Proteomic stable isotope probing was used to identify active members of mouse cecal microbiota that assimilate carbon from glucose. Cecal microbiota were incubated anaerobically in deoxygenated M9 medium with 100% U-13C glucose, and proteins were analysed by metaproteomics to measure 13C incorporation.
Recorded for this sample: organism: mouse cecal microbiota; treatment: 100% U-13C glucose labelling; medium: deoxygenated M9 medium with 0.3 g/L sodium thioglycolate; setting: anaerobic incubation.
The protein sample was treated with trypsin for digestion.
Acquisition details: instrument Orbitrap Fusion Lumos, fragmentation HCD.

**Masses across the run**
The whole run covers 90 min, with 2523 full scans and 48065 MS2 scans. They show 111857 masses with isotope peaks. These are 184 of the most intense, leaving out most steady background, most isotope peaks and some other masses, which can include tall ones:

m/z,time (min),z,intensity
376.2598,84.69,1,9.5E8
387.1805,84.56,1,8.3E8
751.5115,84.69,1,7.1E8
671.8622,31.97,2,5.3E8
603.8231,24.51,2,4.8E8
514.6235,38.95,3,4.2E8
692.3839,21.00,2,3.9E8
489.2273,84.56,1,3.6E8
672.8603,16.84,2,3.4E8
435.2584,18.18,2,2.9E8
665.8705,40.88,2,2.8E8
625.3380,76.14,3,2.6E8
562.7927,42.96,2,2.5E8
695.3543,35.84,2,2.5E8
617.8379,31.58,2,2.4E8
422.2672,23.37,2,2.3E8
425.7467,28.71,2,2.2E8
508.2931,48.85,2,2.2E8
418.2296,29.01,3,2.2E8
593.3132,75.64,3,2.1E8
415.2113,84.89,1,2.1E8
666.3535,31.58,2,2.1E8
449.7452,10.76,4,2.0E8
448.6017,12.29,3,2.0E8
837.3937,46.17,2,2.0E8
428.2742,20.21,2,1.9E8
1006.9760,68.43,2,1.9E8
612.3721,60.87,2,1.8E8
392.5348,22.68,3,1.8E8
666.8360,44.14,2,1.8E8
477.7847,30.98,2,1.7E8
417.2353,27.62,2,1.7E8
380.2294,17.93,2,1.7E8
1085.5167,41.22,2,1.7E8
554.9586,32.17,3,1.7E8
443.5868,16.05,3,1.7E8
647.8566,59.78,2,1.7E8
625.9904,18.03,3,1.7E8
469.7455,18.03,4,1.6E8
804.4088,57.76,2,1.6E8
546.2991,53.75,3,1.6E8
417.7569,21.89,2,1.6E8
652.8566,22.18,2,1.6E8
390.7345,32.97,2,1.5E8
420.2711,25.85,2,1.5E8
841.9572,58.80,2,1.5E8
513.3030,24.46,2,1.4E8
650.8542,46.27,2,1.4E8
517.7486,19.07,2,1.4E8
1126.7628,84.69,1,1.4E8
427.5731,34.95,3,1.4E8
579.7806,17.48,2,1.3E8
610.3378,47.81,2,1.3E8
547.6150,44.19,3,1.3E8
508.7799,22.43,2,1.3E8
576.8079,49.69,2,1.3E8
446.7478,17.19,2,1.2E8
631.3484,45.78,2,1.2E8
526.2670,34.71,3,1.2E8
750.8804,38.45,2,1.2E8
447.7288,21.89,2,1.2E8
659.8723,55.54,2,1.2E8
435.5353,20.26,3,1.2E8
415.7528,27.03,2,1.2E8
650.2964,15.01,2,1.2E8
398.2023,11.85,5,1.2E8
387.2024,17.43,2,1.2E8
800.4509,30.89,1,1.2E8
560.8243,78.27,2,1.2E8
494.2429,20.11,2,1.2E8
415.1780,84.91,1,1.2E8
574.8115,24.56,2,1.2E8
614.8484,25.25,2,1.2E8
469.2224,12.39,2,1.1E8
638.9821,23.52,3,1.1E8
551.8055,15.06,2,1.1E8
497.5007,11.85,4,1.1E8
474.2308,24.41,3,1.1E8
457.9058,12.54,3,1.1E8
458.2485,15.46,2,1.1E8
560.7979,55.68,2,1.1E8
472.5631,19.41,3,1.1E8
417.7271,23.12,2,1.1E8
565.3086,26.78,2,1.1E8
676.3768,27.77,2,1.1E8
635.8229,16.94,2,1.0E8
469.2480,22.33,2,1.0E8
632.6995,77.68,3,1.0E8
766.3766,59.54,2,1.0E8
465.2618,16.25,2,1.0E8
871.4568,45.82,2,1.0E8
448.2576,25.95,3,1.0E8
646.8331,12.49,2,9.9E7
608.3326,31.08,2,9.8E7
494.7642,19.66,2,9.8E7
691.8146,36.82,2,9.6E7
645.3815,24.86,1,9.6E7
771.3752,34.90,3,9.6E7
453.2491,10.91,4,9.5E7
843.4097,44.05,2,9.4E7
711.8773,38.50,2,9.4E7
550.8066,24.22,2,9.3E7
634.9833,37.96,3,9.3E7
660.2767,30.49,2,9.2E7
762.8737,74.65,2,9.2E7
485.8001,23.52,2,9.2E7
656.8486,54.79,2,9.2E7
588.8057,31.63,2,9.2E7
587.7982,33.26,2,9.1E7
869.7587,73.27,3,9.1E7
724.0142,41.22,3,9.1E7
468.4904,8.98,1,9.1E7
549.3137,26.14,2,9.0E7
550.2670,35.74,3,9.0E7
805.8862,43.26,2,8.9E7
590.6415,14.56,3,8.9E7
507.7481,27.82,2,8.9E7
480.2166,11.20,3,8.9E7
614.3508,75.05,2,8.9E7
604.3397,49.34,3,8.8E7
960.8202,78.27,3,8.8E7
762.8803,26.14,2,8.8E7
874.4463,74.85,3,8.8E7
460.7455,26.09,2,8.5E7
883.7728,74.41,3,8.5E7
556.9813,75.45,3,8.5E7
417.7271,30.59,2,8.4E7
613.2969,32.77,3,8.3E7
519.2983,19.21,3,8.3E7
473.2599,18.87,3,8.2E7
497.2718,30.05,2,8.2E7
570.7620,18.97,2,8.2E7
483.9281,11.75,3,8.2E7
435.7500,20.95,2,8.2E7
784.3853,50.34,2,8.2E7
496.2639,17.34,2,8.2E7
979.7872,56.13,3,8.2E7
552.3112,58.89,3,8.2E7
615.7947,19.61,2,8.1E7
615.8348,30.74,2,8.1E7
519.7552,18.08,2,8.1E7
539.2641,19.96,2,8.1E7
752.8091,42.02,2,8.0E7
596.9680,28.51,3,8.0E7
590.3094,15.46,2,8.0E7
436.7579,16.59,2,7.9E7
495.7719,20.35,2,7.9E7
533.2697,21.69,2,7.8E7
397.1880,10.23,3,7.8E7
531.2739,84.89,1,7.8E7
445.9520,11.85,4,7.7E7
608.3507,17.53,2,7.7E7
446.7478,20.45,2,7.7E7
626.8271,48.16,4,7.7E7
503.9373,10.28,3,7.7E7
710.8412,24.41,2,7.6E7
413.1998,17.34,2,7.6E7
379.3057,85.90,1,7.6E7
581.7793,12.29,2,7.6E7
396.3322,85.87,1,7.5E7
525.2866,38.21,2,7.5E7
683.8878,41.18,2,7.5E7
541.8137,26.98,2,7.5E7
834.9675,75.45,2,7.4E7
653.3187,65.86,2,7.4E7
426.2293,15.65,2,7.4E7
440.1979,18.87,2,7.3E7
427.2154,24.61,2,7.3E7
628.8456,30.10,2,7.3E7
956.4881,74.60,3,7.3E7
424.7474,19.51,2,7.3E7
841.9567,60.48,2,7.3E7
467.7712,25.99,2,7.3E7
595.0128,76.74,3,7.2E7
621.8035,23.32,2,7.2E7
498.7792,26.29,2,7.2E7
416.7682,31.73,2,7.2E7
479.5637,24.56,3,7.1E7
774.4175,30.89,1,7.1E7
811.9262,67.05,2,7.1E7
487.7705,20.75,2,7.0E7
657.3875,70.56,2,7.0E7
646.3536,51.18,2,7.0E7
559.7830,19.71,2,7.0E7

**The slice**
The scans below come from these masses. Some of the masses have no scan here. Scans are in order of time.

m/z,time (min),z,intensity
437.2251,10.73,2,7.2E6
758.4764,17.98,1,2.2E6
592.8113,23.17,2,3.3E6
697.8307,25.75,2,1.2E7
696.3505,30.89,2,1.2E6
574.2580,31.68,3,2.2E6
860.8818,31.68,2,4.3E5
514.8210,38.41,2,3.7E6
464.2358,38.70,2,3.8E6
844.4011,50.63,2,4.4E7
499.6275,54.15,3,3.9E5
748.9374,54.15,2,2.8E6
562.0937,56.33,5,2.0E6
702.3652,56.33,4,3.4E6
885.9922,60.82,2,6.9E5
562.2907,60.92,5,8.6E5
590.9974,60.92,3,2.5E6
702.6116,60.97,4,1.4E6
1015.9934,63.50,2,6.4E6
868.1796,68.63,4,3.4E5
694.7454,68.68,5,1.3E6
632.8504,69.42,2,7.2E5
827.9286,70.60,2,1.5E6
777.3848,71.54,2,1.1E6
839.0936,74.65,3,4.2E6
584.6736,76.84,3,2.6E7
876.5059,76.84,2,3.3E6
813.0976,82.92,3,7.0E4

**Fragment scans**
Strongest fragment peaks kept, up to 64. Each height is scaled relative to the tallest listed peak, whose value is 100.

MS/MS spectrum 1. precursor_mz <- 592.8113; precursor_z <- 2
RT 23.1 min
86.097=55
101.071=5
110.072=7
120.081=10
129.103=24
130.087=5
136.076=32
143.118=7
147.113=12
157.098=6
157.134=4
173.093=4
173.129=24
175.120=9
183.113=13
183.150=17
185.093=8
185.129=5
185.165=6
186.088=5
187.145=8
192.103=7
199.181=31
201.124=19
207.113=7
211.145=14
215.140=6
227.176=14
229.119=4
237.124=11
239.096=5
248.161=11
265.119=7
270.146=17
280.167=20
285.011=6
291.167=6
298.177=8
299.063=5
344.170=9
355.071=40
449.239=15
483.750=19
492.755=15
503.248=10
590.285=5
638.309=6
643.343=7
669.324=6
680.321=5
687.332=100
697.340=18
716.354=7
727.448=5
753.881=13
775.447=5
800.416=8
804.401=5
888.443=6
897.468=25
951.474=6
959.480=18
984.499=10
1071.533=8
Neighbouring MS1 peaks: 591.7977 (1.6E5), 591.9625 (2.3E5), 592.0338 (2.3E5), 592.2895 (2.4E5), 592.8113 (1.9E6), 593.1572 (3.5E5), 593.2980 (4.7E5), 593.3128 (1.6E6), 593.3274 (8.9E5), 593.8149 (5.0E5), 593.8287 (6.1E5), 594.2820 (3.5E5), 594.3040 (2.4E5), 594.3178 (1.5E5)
Fragment assignments: y1 +K = 147.113 | y3 +GS = 291.167 | y5 +PD = 503.248 | y6 +S = 590.285 | y7 +P = 687.332 | y7(2+) = 344.170 | y8 +L = 800.416 | y9 +P = 897.468 | y9(2+) = 449.239 | y10 +S = 984.499 | y10(2+) = 492.755 | y11 +S = 1071.533 | b2 +IS = 201.124 | b10 = 951.474 | y1-18 = 129.103 | y1-17 = 130.087 | y7-18 = 669.324 | y10-18(2+) = 483.750 | b2-18 = 183.113 | b3-18 = 270.146 | a2 = 173.129 | internal SP-28 = 157.098 | internal PL-28 = 183.150 | internal SP = 185.093 | internal PL = 211.145 | internal SPL-18 = 280.167 | internal SPL = 298.177 | imm. L/I = 86.097
Match: ISSPLPSPDGSK
Est. probability: 0.99
Other possibilities: none

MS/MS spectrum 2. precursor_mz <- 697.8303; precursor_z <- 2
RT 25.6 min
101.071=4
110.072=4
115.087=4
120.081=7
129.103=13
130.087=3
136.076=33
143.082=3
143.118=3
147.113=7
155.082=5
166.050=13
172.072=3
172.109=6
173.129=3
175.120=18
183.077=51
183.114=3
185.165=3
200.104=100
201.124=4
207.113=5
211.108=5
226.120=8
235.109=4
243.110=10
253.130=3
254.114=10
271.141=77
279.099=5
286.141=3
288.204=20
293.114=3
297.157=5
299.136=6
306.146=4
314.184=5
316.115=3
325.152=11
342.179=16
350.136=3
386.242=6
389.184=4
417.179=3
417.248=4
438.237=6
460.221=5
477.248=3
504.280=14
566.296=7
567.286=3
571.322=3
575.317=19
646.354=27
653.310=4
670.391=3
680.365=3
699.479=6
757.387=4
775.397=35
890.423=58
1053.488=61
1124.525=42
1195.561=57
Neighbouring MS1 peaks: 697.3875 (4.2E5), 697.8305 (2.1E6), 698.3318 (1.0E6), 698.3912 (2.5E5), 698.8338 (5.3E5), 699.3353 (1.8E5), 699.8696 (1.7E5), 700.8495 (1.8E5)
Fragment assignments: y1 +R = 175.120 | y2 +I = 288.204 | y3 +E = 417.248 | y4 +S = 504.280 | y5 +A = 575.317 | y6 +A = 646.354 | y7 +E = 775.397 | y8 +D = 890.423 | y9 +Y = 1053.488 | y10 +A = 1124.525 | y11 +A = 1195.561 | b2 +AQ = 200.104 | b3 +A = 271.141 | b4 +A = 342.179 | y7-18 = 757.387 | y12-18(2+) = 653.310 | b2-17 = 183.077 | b3-18 = 253.130 | b3-17 = 254.114 | b4-17 = 325.152 | a2 = 172.109 | a4 = 314.184 | internal AA-28 = 115.087 | internal AA = 143.082 | internal AY-28 = 207.113 | internal AY = 235.109 | internal YD = 279.099 | internal AAY = 306.146 | internal DEA = 316.115 | internal AYD = 350.136 | imm. Q = 101.071 | imm. Y = 136.076
Match: AQAAYDEAASEIR
Est. probability: 0.99
Other possibilities: none

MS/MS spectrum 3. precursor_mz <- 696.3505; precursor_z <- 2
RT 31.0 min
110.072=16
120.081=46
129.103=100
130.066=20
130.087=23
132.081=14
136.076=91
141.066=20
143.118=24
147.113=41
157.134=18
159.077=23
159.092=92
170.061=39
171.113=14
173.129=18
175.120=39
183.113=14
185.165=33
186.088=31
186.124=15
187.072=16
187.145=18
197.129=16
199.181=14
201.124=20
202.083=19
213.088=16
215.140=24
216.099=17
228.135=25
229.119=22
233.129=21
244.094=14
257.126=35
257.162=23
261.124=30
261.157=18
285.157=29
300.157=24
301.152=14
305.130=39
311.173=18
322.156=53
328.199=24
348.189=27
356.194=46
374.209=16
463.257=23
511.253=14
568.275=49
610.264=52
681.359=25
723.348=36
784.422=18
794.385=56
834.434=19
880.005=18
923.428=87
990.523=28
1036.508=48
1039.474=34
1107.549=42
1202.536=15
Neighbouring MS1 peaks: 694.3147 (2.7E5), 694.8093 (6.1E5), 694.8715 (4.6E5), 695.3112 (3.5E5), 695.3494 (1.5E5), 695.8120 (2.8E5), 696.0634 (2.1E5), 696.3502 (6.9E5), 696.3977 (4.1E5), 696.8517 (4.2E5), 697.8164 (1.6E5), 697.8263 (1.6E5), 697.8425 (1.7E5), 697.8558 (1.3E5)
Fragment assignments: y1 +R = 175.120 | y5 = 610.264 | y6 +I = 723.348 | y7 +A = 794.385 | y8 +E = 923.428 | y9 +I = 1036.508 | y10 +A = 1107.549 | b3 +GGA = 186.088 | b4 +V = 285.157 | b5 +A = 356.194 | a4 = 257.162 | a5 = 328.199 | internal GAV = 228.135
Match: GGAVAIEAISTSC[+57.0215]R
Est. probability: 0.99
Other possibilities: none

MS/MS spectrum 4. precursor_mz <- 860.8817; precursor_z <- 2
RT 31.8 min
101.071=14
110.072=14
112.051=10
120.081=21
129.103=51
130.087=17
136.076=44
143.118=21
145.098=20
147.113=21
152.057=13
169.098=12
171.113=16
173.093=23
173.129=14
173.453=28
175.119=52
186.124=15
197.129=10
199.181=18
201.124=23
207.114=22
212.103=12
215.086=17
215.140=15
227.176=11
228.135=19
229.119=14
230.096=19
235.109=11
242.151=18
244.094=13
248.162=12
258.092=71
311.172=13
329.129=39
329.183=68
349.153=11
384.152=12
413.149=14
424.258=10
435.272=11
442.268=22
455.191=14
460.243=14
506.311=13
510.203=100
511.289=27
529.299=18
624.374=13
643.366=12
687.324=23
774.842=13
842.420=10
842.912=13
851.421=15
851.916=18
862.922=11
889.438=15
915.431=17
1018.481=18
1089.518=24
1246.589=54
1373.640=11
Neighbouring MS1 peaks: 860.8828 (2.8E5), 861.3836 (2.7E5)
Fragment assignments: y1 +R = 175.119 | y3 +FI = 435.272 | y4 +A = 506.311 | y5 +H = 643.366 | y7 +DM = 889.438 | y8 +E = 1018.481 | y9 +A = 1089.518 | y13(2+) = 774.842 | b2 +TA = 173.093 | a2 = 145.098 | imm. Q = 101.071 | imm. H = 110.072 | imm. F = 120.081
Match: TATDDQAEDMHAFIR
Est. probability: 0.99
Other possibilities: none

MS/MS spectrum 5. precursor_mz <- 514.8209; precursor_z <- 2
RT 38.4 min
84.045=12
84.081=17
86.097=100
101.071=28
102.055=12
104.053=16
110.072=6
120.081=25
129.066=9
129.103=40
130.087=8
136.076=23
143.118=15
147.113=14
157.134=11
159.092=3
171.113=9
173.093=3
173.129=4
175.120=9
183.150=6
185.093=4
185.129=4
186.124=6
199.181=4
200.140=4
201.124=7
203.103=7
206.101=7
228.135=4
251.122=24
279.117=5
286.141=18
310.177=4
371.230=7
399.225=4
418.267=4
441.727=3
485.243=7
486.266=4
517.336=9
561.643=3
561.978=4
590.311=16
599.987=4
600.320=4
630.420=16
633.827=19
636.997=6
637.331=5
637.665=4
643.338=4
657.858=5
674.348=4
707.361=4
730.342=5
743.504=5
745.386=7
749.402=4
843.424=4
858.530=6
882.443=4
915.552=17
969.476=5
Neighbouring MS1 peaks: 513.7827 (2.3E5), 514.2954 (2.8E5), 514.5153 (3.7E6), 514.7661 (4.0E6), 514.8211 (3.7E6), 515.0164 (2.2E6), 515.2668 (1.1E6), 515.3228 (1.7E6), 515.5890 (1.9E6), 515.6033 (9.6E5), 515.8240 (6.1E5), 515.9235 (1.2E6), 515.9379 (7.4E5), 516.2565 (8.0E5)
Fragment assignments: y1 +K = 147.113 | y4 +ATV = 418.267 | y5 +V = 517.336 | y6 +I = 630.420 | y7 +I = 743.504 | y8 +D = 858.530 | y9 +G = 915.552 | b2 +IG = 171.113 | b3 +D = 286.141 | b4 +I = 399.225 | y1-18 = 129.103 | y1-17 = 130.087 | a2 = 143.118 | a4 = 371.230 | imm. K-17 = 84.081 | imm. L/I = 86.097
Match: IGDIIVATVK
Est. probability: 0.99
Other possibilities: none

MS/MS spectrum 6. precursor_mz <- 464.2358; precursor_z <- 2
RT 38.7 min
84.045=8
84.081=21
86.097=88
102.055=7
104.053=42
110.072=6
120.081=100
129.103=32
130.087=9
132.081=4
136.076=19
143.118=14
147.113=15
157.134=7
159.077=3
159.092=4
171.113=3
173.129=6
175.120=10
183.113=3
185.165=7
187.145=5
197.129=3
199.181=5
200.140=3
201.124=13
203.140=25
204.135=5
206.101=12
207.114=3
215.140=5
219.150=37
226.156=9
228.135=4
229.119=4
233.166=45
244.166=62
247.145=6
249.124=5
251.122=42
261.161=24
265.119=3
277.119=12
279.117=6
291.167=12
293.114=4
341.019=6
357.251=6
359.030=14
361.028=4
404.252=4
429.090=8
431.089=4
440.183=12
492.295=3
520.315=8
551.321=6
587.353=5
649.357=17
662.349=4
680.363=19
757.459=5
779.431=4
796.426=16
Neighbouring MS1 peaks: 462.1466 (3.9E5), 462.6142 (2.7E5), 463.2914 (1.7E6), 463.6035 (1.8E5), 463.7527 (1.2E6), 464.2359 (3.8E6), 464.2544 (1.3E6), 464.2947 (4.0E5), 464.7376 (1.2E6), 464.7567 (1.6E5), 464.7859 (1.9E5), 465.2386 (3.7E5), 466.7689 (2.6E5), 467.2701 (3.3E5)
Fragment assignments: y1 +K = 147.113 | y2 +P = 244.166 | y3 +L = 357.251 | y4 +Y = 520.315 | y5 +E = 649.357 | y6 +F = 796.426 | b2 +MF = 279.117 | y1-18 = 129.103 | y1-17 = 130.087 | y2-18 = 226.156 | a2 = 251.122 | internal FE-28 = 249.124 | internal EY-28 = 265.119 | internal FE = 277.119 | internal EY = 293.114 | internal FEY = 440.183 | imm. E-18 = 84.045 | imm. K-17 = 84.081 | imm. L/I = 86.097 | imm. E = 102.055 | imm. M = 104.053 | imm. F = 120.081 | imm. Y = 136.076
Match: MFEYLPK
Est. probability: 0.99
Other possibilities: none

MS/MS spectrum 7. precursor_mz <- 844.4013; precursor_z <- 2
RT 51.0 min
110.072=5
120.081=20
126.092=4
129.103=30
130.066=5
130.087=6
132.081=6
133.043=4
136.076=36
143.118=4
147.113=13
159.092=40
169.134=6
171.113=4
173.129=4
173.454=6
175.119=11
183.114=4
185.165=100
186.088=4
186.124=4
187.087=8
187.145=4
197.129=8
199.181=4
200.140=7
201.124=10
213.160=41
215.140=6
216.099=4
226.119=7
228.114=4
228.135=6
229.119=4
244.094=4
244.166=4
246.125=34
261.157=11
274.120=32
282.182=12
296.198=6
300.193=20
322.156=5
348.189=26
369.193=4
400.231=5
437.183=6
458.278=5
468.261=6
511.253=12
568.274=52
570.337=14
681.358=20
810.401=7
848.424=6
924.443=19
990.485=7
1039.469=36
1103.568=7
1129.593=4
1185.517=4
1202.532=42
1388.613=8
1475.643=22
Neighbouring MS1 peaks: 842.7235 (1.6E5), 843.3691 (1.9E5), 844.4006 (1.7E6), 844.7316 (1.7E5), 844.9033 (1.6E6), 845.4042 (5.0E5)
Fragment assignments: y1 +K = 147.113 | y2 +N = 261.157 | y3 +S = 348.189 | y4 +Y = 511.253 | y5 +G = 568.274 | y6 +I = 681.358 | y7 +E = 810.401 | y8 +N = 924.443 | y9 +D = 1039.469 | y10 +Y = 1202.532 | y11 +W = 1388.613 | y12 +S = 1475.643 | b2 +IV = 213.160 | b3 +S = 300.193 | y1-18 = 129.103 | y1-17 = 130.087 | y10-17 = 1185.517 | b3-18 = 282.182 | b4-18 = 468.261 | a2 = 185.165 | internal IG-28 = 143.118 | internal IG = 171.113 | internal NE-28 = 216.099 | internal NE = 244.094 | internal SW-28 = 246.125 | internal SW = 274.120 | internal SWY = 437.183 | imm. Y = 136.076 | imm. W = 159.092
Match: IVSWYDNEIGYSNK
Est. probability: 0.99
Other possibilities: none

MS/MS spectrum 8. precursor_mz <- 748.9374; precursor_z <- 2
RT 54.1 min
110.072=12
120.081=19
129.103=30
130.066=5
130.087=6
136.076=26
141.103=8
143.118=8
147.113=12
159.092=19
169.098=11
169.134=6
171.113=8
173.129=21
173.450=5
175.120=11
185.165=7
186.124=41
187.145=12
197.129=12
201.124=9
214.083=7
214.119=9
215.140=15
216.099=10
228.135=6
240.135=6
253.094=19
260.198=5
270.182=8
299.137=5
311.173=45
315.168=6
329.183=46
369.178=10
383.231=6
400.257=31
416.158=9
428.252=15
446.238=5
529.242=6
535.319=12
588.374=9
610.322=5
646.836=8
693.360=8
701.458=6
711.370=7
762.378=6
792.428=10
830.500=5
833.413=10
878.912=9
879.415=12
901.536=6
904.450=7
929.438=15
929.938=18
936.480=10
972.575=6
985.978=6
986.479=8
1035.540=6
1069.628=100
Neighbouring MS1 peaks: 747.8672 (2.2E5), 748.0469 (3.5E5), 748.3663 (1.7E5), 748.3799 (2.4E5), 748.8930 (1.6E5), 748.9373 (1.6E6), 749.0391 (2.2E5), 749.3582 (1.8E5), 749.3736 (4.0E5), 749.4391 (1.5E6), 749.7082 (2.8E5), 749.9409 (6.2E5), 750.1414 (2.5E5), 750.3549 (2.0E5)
Fragment assignments: y1 +K = 147.113 | y2 +L = 260.198 | y6 = 588.374 | y7 +L = 701.458 | y8 +E = 830.500 | y9 +A = 901.536 | y10 +A = 972.575 | y11 +P = 1069.628 | y11(2+) = 535.319 | b2 +LT = 215.140 | b3 +N = 329.183 | b4 +V = 428.252 | y1-18 = 129.103 | y1-17 = 130.087 | b2-18 = 197.129 | b3-18 = 311.173 | a2 = 187.145 | a4 = 400.257 | internal PAA = 240.135 | internal TNV = 315.168 | internal PAAE = 369.178
Match: LTNVPAAELGATVLK
Est. probability: 0.99
Other possibilities: none

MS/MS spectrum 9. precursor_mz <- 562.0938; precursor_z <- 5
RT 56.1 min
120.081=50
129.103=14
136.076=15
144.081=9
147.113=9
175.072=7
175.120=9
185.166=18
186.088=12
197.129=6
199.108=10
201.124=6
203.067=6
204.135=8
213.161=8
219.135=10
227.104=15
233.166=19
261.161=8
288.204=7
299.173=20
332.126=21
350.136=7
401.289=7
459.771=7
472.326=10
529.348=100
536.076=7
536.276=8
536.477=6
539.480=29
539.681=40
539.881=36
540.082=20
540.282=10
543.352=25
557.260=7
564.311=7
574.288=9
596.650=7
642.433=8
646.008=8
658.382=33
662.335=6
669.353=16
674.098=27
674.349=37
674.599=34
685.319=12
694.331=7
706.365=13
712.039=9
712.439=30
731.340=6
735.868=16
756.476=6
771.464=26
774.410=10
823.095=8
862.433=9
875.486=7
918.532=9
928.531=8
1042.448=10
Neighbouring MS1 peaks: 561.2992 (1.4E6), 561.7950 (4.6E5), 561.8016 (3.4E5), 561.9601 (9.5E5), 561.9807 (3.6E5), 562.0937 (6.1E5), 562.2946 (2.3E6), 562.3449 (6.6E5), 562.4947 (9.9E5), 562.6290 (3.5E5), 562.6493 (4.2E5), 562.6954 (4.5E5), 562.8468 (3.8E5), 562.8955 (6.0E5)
Fragment assignments: y1 +K = 147.113 | y2 +G = 204.135 | y8 = 875.486 | y16(3+) = 596.650 | y18(3+) +AF = 669.353 | y19(3+) +Q = 712.039 | y22(3+) +FSV = 823.095 | y24(5+) +PE = 539.480 | b5 = 574.288 | y1-18 = 129.103 | imm. F = 120.081 | y24(5+) isotope = 539.681 | y24(5+) 2nd isotope = 539.881 | y24(5+) 3rd isotope = 540.082
Match: IPEFSVQAFHNGKFETVTDKDVLGK
Est. probability: 0.90
Other possibilities: none

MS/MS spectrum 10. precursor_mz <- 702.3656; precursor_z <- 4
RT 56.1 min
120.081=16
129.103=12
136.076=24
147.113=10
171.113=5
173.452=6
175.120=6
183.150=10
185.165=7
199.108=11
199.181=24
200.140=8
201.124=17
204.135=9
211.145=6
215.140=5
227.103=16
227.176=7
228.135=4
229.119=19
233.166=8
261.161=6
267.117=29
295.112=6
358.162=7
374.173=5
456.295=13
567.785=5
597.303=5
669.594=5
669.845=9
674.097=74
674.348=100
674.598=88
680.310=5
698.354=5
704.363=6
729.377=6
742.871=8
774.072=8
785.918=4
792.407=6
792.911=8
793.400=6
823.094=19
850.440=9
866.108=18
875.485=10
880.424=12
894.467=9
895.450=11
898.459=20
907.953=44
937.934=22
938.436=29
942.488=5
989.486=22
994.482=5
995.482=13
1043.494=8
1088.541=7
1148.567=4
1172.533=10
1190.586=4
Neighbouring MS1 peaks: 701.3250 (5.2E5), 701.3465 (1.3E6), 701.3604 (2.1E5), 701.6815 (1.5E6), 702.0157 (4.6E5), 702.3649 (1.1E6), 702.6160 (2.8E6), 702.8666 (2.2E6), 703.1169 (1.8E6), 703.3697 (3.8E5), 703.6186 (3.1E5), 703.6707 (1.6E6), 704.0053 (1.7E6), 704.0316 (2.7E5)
The same neutral mass as scan 9, at another charge and at about the same time. Recurring here: that scan's y1, y2, y8 and y22(3+).
Fragment assignments: y1 +K = 147.113 | y2 +G = 204.135 | y8 = 875.485 | y16(2+) = 894.467 | y21(3+) = 774.072 | y22(3+) +F = 823.094 | y23(3+) +E = 866.108 | y24(3+) +P = 898.459 | y24(4+) = 674.097 | b2 +IP = 211.145 | y1-18 = 129.103 | b14-18(2+) = 792.911 | b14-17(2+) = 793.400 | b16-18(2+) = 907.953 | a2 = 183.150 | internal PEF = 374.173 | imm. F = 120.081 | y24(4+) isotope = 674.348 | y24(4+) 2nd isotope = 674.598
Match: IPEFSVQAFHNGKFETVTDKDVLGK
Est. probability: 0.90
Other possibilities: none

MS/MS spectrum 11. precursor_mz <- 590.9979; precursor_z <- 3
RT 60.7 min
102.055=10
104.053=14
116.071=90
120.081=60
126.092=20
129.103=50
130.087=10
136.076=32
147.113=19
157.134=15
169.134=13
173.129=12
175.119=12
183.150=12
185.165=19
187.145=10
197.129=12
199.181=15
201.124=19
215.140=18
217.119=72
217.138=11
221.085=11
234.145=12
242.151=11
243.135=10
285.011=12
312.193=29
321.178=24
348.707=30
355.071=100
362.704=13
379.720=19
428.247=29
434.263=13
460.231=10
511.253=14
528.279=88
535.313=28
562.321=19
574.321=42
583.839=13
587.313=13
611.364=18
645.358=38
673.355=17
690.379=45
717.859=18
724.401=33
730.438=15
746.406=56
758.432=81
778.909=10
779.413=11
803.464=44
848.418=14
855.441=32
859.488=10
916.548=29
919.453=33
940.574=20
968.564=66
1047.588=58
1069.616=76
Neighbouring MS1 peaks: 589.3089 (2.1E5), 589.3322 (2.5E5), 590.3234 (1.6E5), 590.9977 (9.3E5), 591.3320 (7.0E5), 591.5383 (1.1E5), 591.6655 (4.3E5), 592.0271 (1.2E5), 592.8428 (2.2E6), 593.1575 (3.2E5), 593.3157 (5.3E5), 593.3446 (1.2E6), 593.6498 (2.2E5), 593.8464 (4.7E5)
Fragment assignments: y1 +K = 147.113 | y2 +S = 234.145 | y3 +S = 321.178 | y4 +I = 434.263 | y5 +Q = 562.321 | y6 +Q = 690.379 | y7 +L = 803.464 | y8 +L = 916.548 | y9 +M = 1047.588 | b5 = 528.279 | b7 +PV = 724.401 | b7(2+) = 362.704 | b8 +M = 855.441 | y1-18 = 129.103 | y1-17 = 130.087 | y2-17 = 217.119 | y6-17 = 673.355 | b5-17 = 511.253 | imm. E = 102.055 | imm. M = 104.053
Match: KVGENPVMLLQQISSK
Est. probability: 0.99
Other possibilities: none

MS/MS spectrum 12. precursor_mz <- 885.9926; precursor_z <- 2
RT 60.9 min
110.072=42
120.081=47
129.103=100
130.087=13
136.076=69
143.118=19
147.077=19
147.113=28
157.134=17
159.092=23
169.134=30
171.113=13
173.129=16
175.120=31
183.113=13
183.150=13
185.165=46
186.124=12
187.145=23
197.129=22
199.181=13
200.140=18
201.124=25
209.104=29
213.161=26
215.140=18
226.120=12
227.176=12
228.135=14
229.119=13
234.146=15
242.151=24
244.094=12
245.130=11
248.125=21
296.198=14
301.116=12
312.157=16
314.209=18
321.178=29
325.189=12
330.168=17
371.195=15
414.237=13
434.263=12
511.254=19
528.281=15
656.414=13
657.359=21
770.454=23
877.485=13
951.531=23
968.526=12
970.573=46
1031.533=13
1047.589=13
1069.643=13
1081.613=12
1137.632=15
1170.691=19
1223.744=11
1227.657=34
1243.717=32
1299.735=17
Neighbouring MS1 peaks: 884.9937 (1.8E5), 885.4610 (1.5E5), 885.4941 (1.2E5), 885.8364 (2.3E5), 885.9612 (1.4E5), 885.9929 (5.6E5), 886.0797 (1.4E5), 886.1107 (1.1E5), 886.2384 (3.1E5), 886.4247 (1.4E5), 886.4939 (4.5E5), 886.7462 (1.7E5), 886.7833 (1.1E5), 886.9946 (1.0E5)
The same neutral mass as scan 11, in a different charge state and at about the same time. Recurring here: that scan's b5, y1, y2, y3, y4 and y9.
Fragment assignments: y1 +K = 147.113 | y2 +S = 234.146 | y3 +S = 321.178 | y4 +I = 434.263 | y9 = 1047.589 | y11 +PV = 1243.717 | b4 = 414.237 | b5 +N = 528.281 | b9 = 968.526 | b10 +L = 1081.613 | y1-18 = 129.103 | y1-17 = 130.087 | b5-17 = 511.254 | precursor-17(2+) = 877.485
Match: KVGENPVMLLQQISSK
Est. probability: 0.99
Other possibilities: none

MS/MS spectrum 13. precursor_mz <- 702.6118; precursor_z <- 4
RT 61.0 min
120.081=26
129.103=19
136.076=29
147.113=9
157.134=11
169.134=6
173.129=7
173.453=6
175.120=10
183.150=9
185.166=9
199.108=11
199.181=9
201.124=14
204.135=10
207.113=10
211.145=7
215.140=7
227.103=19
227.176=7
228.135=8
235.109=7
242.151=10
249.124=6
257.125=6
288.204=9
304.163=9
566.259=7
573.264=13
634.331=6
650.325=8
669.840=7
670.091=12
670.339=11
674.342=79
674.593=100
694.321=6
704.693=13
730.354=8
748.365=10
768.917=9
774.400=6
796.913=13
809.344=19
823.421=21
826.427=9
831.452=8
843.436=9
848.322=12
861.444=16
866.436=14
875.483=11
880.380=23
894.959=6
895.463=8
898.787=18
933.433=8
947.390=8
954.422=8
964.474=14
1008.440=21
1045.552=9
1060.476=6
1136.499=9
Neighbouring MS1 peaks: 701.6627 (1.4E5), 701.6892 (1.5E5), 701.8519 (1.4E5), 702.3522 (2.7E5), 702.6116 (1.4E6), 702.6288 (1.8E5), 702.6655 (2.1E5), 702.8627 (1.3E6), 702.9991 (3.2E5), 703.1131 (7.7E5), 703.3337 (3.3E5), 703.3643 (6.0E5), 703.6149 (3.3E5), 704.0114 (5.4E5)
Relative to scan 10, this peptide measures about 0.98 Da heavier. The peaks in common include that scan's b2, y1, y2 and y8. Moved by the same mass, divided by the ion's charge: scan 10's y16(2+) to 894.959, y21(3+) to 774.400, y22(3+) to 823.421, y23(3+) to 866.436, y24(3+) to 898.787.
Fragment assignments: y1 +K = 147.113 | y2 +G = 204.135 | y8 = 875.483 | y14(2+) = 768.917 | y15(2+) +N[+0.9840] = 826.427 | y16(2+) +H = 894.959 | y21(3+) = 774.400 | y22(3+) +F = 823.421 | y23(3+) +E = 866.436 | y24(3+) +P = 898.787 | y24(4+) = 674.342 | b2 +IP = 211.145 | y1-18 = 129.103 | a2 = 183.150 | imm. F = 120.081 | y24(4+) isotope = 674.593 | y16(2+) isotope = 895.463
Match: IPEFSVQAFHN[+0.9840]GKFETVTDKDVLGK
Est. probability: 0.85
Other possibilities: another sequence or form, probability 0.15

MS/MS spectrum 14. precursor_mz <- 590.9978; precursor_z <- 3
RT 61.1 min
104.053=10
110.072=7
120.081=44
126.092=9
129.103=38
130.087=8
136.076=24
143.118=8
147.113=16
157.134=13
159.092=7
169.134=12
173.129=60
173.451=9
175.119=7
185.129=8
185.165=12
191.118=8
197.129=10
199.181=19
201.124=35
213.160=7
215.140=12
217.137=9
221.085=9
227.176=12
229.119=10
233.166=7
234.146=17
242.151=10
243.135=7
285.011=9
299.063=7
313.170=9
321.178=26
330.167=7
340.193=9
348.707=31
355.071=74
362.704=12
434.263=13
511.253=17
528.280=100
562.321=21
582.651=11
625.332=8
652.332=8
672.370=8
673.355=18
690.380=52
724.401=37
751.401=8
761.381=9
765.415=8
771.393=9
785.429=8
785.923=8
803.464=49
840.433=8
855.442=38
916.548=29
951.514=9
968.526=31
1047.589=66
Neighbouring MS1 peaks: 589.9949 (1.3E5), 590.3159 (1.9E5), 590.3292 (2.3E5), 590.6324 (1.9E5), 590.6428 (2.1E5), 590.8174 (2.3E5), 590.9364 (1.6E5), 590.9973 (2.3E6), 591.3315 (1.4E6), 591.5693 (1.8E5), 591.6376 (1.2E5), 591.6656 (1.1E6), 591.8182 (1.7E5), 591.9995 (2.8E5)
Same precursor as scan 11 and at about the same time. The peaks in common include that scan's y2, y3, y4, y5, y6, y7, y8 and y9.
Fragment assignments: y1 +K = 147.113 | y2 +S = 234.146 | y3 +S = 321.178 | y4 +I = 434.263 | y5 +Q = 562.321 | y6 +Q = 690.380 | y7 +L = 803.464 | y8 +L = 916.548 | y9 +M = 1047.589 | b5 = 528.280 | b6 +P = 625.332 | b6(2+) = 313.170 | b7 +V = 724.401 | b7(2+) = 362.704 | b8 +M = 855.442 | b9 +L = 968.526 | y1-18 = 129.103 | y1-17 = 130.087 | y6-18 = 672.370 | y6-17 = 673.355 | b5-17 = 511.253 | internal PV-28 = 169.134 | internal IS-28 = 173.129 | internal PV = 197.129 | internal LL-28 = 199.181 | internal IS = 201.124 | internal LL = 227.176 | internal LQ = 242.151 | imm. M = 104.053
Match: KVGENPVMLLQQISSK
Est. probability: 0.99
Other possibilities: none

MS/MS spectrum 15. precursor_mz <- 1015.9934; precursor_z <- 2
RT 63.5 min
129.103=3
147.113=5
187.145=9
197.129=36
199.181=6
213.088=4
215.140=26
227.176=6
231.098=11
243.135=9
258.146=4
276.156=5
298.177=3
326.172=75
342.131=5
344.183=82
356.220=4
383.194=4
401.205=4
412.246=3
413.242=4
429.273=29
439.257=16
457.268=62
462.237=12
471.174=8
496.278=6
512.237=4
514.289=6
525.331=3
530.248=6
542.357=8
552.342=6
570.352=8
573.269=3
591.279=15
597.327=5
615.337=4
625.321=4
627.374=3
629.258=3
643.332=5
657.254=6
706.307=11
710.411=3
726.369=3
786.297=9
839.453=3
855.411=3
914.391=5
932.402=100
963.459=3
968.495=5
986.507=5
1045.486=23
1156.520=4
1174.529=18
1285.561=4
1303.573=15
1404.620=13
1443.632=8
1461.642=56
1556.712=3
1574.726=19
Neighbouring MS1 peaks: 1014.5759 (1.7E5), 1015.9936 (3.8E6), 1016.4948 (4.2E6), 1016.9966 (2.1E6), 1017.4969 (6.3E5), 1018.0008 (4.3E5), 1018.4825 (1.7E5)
Fragment assignments: y1 +K = 147.113 | y2 +E = 276.156 | y3 +W = 462.237 | y4 +E = 591.279 | y5 +D = 706.307 | y7 +PE = 932.402 | y8 +L = 1045.486 | y9 +E = 1174.529 | y10 +E = 1303.573 | y11 +T = 1404.620 | y12 +G = 1461.642 | y13 +I = 1574.726 | b2 +LT = 215.140 | b3 +E = 344.183 | b4 +I = 457.268 | b5 +I = 570.352 | b6 +G = 627.374 | b9 +TEE = 986.507 | y1-18 = 129.103 | y2-18 = 258.146 | y4-18 = 573.269 | y7-18 = 914.391 | y9-18 = 1156.520 | y10-18 = 1285.561 | y12-18 = 1443.632 | y13-18 = 1556.712 | b2-18 = 197.129 | b3-18 = 326.172 | b4-18 = 439.257 | b5-18 = 552.342 | b7-18 = 710.411 | b8-18 = 839.453 | b9-18 = 968.495 | a2 = 187.145 | a4 = 429.273 | a5 = 542.357 | internal II-28 = 199.181 | internal TE-18 = 213.088 | internal II = 227.176 | internal TE = 231.098 | internal EI = 243.135 | internal PED = 342.131 | internal EII = 356.220 | internal IGTE = 401.205 | internal EIIG = 413.242 | internal PEDE = 471.174 | internal PEDEW = 657.254 | internal PEDEWE = 786.297
Match: LTEIIGTEELPEDEWEK
Est. probability: 0.99
Other possibilities: none

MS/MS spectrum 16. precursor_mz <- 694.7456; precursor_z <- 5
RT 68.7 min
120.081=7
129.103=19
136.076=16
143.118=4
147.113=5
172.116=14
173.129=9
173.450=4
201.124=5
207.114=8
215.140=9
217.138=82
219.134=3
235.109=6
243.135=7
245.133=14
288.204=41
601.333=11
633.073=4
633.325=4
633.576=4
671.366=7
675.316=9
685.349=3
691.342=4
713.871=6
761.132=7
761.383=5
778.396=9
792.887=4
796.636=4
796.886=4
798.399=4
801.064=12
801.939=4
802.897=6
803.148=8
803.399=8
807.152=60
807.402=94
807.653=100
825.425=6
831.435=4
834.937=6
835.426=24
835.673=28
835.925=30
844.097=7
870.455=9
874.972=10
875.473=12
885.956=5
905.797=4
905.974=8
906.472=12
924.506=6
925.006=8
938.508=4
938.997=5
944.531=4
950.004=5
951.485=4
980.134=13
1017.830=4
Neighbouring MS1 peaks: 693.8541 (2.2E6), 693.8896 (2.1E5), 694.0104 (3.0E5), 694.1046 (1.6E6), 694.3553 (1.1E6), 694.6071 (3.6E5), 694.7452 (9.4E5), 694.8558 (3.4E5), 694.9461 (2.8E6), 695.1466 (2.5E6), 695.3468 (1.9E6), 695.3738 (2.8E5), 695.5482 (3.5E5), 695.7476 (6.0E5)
Fragment assignments: y2 +LR = 288.204 | y5 +PTD = 601.333 | y7 +SH = 825.425 | y8 +L = 938.508 | y15(2+) = 885.956 | y16(2+) +K = 950.004 | y17(3+) +I = 671.366 | y24(3+) = 905.797 | y25(3+) +H = 951.485 | b2 +MI = 245.133 | a2 = 217.138 | precursor-17(5+) = 691.342 | imm. F = 120.081
Match: MIGQGMHGFVGNNDIKFDDLDKVLSHPTDLR
Est. probability: 0.90
Other possibilities: none

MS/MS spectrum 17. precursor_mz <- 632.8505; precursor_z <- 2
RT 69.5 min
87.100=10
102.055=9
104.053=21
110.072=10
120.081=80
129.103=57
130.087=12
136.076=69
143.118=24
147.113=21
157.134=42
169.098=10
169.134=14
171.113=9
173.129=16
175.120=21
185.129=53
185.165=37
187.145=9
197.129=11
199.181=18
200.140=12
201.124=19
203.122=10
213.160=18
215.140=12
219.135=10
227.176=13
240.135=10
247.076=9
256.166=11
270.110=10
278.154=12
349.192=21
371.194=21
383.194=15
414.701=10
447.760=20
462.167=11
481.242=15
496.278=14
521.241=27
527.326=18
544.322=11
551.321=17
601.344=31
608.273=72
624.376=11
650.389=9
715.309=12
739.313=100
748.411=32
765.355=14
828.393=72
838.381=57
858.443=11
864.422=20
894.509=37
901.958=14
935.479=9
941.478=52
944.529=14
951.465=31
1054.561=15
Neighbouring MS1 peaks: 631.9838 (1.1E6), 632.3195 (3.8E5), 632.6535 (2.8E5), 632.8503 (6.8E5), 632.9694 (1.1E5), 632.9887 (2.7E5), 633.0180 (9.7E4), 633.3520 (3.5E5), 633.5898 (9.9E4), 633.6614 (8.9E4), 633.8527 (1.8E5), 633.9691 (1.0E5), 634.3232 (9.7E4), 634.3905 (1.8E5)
Fragment assignments: y5 = 551.321 | y6 +V = 650.389 | y8 +PF = 894.509 | y8(2+) = 447.760 | b2 +IA = 185.129 | b3 +A = 256.166 | b4 +D = 371.194 | a2 = 157.134 | imm. F = 120.081
Match: IAADPFVGKLSF
Est. probability: 0.75
Other possibilities: another sequence or form, probability 0.25

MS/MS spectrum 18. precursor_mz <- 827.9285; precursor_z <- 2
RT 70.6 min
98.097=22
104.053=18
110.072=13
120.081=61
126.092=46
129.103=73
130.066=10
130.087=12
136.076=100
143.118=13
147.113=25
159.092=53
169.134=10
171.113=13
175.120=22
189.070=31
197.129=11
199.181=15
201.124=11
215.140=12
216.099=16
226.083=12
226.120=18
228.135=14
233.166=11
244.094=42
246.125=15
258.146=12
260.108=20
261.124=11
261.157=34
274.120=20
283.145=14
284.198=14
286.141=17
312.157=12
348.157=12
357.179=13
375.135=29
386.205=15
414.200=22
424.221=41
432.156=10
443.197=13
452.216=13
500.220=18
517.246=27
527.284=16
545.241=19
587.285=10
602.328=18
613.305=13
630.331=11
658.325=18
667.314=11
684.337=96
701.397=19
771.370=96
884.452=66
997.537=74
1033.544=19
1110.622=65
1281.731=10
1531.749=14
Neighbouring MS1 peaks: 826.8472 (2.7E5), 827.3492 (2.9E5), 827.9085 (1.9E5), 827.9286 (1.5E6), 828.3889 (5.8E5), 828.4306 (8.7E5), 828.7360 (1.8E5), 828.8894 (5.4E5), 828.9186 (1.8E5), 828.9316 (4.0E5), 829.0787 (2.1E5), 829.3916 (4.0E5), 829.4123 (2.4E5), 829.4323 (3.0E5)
Fragment assignments: y1 +K = 147.113 | y2 +N = 261.157 | y3 +Y = 424.221 | y4 +Y = 587.285 | y5 +P = 684.337 | y6 +S = 771.370 | y7 +I = 884.452 | y8 +L = 997.537 | y9 +L = 1110.622 | b2 +MG = 189.070 | b3 +A = 260.108 | b4 +D = 375.135 | b5 +G = 432.156 | b6 +L = 545.241 | b7 +L = 658.325 | y1-18 = 129.103 | y1-17 = 130.087 | y5-17 = 667.314 | a6 = 517.246 | a7 = 630.331 | internal GL-28 = 143.118 | internal GL = 171.113 | internal IS = 201.124 | internal GAD = 244.094 | internal PY = 261.124 | internal GLL = 284.198 | internal DGL = 286.141 | internal SPY = 348.157 | internal ADGL = 357.179 | imm. M = 104.053 | imm. Y = 136.076
Match: MGADGLLLISPYYNK
Est. probability: 0.99
Other possibilities: none

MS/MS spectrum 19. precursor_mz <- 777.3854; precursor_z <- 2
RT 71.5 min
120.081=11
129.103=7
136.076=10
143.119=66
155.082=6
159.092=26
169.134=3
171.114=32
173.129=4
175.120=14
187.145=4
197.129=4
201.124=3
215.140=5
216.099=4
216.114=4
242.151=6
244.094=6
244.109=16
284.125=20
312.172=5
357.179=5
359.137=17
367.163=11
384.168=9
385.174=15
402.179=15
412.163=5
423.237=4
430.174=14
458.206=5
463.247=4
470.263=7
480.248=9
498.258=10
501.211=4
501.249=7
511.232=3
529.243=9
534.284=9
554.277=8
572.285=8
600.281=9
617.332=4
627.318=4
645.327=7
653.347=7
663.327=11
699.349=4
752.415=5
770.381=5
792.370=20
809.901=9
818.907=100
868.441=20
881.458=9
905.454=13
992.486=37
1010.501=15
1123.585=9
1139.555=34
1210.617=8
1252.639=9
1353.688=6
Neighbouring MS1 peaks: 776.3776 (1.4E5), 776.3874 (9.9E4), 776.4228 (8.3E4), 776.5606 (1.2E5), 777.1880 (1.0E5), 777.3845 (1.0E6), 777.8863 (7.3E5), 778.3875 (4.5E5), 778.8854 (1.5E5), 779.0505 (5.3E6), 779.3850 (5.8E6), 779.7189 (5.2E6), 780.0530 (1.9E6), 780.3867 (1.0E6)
Fragment assignments: y1 +R = 175.120 | y3 +TF = 423.237 | y4 +M = 554.277 | y5 +V = 653.347 | y6 +V = 752.415 | y7 +E = 881.458 | y8 +E = 1010.501 | y9 +L = 1123.585 | y10 +S = 1210.617 | y8-18 = 992.486 | imm. F = 120.081
Match: AGNTSLEEVVMTFR
Est. probability: 0.99
Other possibilities: none

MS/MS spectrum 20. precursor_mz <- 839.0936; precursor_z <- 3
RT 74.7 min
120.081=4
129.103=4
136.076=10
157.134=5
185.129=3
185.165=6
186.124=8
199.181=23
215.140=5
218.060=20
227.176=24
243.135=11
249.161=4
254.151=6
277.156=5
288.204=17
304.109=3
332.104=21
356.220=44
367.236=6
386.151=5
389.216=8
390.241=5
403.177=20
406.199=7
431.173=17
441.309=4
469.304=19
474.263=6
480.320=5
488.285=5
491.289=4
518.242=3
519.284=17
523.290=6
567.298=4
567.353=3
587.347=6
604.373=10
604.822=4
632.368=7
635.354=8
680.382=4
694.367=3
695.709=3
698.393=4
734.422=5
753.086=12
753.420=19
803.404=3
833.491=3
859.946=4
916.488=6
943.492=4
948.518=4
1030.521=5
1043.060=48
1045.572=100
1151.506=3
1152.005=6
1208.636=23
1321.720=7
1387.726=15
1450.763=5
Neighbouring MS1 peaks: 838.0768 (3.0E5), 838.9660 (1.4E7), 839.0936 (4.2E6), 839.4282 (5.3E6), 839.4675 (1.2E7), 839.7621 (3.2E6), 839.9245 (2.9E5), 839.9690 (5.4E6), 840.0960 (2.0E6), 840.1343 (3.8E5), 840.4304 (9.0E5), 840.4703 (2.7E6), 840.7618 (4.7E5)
Fragment assignments: y2 +IR = 288.204 | y8 = 943.492 | y9 +S = 1030.521 | y12 +PFI = 1387.726 | y12(2+) = 694.367 | y14(2+) +SM = 803.404 | y15(2+) +L = 859.946 | y16(2+) +I = 916.488 | y19(2+) +PGV = 1043.060 | b2 +GC[+57.0215] = 218.060 | b3 +N = 332.104 | b4 +V = 431.173 | a3 = 304.109 | a4 = 403.177 | internal VPG = 254.151 | internal PGVI = 367.236 | internal PGVIL = 480.320 | internal PGVILS = 567.353 | imm. F = 120.081
Match: GC[+57.0215]NVPGVILSMPFISPKDEADIR
Est. probability: 0.99
Other possibilities: none

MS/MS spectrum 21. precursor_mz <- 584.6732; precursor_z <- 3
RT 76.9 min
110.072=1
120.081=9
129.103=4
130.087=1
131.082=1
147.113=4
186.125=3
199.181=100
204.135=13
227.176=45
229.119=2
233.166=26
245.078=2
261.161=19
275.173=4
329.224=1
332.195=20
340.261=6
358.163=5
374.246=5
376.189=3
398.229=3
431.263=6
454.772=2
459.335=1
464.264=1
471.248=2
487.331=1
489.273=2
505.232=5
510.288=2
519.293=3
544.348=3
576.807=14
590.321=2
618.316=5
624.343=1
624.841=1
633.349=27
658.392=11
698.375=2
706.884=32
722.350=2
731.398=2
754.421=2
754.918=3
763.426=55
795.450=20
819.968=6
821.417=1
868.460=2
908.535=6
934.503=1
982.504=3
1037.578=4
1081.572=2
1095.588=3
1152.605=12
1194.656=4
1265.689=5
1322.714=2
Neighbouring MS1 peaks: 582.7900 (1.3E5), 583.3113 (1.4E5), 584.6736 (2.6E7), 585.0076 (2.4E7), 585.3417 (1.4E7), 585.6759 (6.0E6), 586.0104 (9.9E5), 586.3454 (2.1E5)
Fragment assignments: y1 +K = 147.113 | y2 +G = 204.135 | y3 +A = 275.173 | y4 +G = 332.195 | y5 +V = 431.263 | y6 +L = 544.348 | y7 +N = 658.392 | y8 +H = 795.450 | y8(2+) = 398.229 | y9 +I = 908.535 | y9(2+) = 454.772 | y10 +E = 1037.578 | y10(2+) = 519.293 | y11 +D = 1152.605 | y11(2+) = 576.807 | y12 +I = 1265.689 | y12(2+) = 633.349 | y13(2+) +F = 706.884 | y14(2+) +L = 763.426 | y15(2+) +I = 819.968 | b2 +II = 227.176 | b3 +L = 340.261 | b4 +F = 487.331 | y1-18 = 129.103 | y1-17 = 130.087 | y2-18 = 186.125 | y10-18(2+) = 510.288 | y12-18(2+) = 624.343 | y12-17(2+) = 624.841 | y13-17(2+) = 698.375 | y14-18(2+) = 754.421 | y14-17(2+) = 754.918 | a2 = 199.181 | a4 = 459.335 | internal ID = 229.119 | internal LF-28 = 233.166 | internal DE = 245.078 | internal LF = 261.161 | internal IDE = 358.163 | internal ILF = 374.246 | internal FID = 376.189 | internal HNLV = 464.264 | internal IDEI = 471.248 | internal LFID = 489.273 | internal FIDE = 505.232 | imm. H = 110.072 | imm. F = 120.081
Match: IILFIDEIHNLVGAGK
Est. probability: 0.99
Other possibilities: none

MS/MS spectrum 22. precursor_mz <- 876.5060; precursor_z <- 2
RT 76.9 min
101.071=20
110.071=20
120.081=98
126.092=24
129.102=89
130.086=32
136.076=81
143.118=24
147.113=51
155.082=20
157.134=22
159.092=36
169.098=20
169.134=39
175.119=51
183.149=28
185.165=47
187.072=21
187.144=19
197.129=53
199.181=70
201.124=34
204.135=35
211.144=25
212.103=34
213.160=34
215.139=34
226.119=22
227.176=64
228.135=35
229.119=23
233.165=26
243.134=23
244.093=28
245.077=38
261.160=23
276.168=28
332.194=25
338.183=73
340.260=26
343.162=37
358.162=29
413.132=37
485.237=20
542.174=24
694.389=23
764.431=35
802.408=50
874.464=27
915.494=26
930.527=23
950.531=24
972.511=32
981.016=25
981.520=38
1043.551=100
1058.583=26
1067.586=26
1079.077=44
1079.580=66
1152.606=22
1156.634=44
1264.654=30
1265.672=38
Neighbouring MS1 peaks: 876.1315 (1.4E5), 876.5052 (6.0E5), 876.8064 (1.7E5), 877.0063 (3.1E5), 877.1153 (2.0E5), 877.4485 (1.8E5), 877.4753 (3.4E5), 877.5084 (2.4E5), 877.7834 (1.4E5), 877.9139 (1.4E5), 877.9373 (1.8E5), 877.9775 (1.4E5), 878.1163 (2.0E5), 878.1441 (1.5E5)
Same neutral mass as scan 21, in a different charge state and at about the same time. Shared peaks include that scan's b2, b3, y1, y2, y4 and y11.
Fragment assignments: y1 +K = 147.113 | y2 +G = 204.135 | y4 +GA = 332.194 | y11 = 1152.606 | b2 +II = 227.176 | b3 +L = 340.260 | y1-18 = 129.102 | y1-17 = 130.086 | a2 = 199.181 | internal VGA = 228.135 | internal IDE = 358.162 | imm. H = 110.071 | imm. F = 120.081
Match: IILFIDEIHNLVGAGK
Est. probability: 0.90
Other possibilities: none

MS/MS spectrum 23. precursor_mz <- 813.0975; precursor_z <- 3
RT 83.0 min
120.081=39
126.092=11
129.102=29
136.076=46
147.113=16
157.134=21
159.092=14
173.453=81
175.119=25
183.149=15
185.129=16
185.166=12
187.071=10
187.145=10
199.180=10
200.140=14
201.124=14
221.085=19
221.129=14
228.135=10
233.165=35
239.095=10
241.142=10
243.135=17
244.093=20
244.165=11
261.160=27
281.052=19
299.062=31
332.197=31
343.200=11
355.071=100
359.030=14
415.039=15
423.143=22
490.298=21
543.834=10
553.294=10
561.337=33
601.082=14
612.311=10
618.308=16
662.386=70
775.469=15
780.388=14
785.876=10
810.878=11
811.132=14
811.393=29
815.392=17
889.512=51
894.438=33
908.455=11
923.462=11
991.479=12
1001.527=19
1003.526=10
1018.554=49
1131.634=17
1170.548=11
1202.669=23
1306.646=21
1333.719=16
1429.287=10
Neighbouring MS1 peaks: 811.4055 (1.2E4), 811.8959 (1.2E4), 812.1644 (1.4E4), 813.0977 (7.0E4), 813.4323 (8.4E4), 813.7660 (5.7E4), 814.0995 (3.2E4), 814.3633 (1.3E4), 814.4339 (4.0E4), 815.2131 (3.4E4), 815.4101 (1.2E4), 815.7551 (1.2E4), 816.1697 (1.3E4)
Fragment assignments: y1 +R = 175.119 | y4 +TTL = 490.298 | y5 +A = 561.337 | y6 +T = 662.386 | y7 +L = 775.469 | y8 +N = 889.512 | y9 +E = 1018.554 | y10 +I = 1131.634 | y11 +A = 1202.669 | y12 +M = 1333.719 | b2 +LF = 261.160 | b3 +A = 332.197 | b7 = 780.388 | b8 +N = 894.438 | b12 = 1306.646 | y9-17 = 1001.527 | a2 = 233.165 | internal AI-28 = 157.134 | internal AI = 185.129 | internal NL-28 = 200.140 | internal NL = 228.135 | internal IE = 243.135 | internal EN = 244.093 | imm. F = 120.081 | imm. Y = 136.076
Match: LFAYGVENPIMAIENLTATTLR
Est. probability: 0.99
Other possibilities: none

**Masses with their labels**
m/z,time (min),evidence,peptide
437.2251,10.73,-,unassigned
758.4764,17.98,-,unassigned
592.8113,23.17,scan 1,ISSPLPSPDGSK
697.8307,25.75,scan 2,AQAAYDEAASEIR
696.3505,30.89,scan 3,GGAVAIEAISTSC[+57.0215]R
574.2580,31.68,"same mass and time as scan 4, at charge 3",TATDDQAEDMHAFIR
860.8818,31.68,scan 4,TATDDQAEDMHAFIR
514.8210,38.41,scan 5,IGDIIVATVK
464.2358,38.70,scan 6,MFEYLPK
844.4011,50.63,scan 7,IVSWYDNEIGYSNK
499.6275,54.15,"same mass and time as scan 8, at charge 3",LTNVPAAELGATVLK
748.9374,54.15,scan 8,LTNVPAAELGATVLK
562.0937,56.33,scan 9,IPEFSVQAFHNGKFETVTDKDVLGK
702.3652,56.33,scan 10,IPEFSVQAFHNGKFETVTDKDVLGK
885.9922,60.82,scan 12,KVGENPVMLLQQISSK
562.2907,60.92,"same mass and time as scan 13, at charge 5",IPEFSVQAFHN[+0.9840]GKFETVTDKDVLGK
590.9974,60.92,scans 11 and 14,KVGENPVMLLQQISSK
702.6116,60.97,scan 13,IPEFSVQAFHN[+0.9840]GKFETVTDKDVLGK
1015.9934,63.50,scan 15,LTEIIGTEELPEDEWEK
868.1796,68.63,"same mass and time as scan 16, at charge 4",MIGQGMHGFVGNNDIKFDDLDKVLSHPTDLR
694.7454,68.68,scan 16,MIGQGMHGFVGNNDIKFDDLDKVLSHPTDLR
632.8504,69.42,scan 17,IAADPFVGKLSF (uncertain)
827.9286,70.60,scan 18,MGADGLLLISPYYNK
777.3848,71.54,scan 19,AGNTSLEEVVMTFR
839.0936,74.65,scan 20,GC[+57.0215]NVPGVILSMPFISPKDEADIR
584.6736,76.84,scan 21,IILFIDEIHNLVGAGK
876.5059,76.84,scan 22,IILFIDEIHNLVGAGK
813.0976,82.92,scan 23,LFAYGVENPIMAIENLTATTLR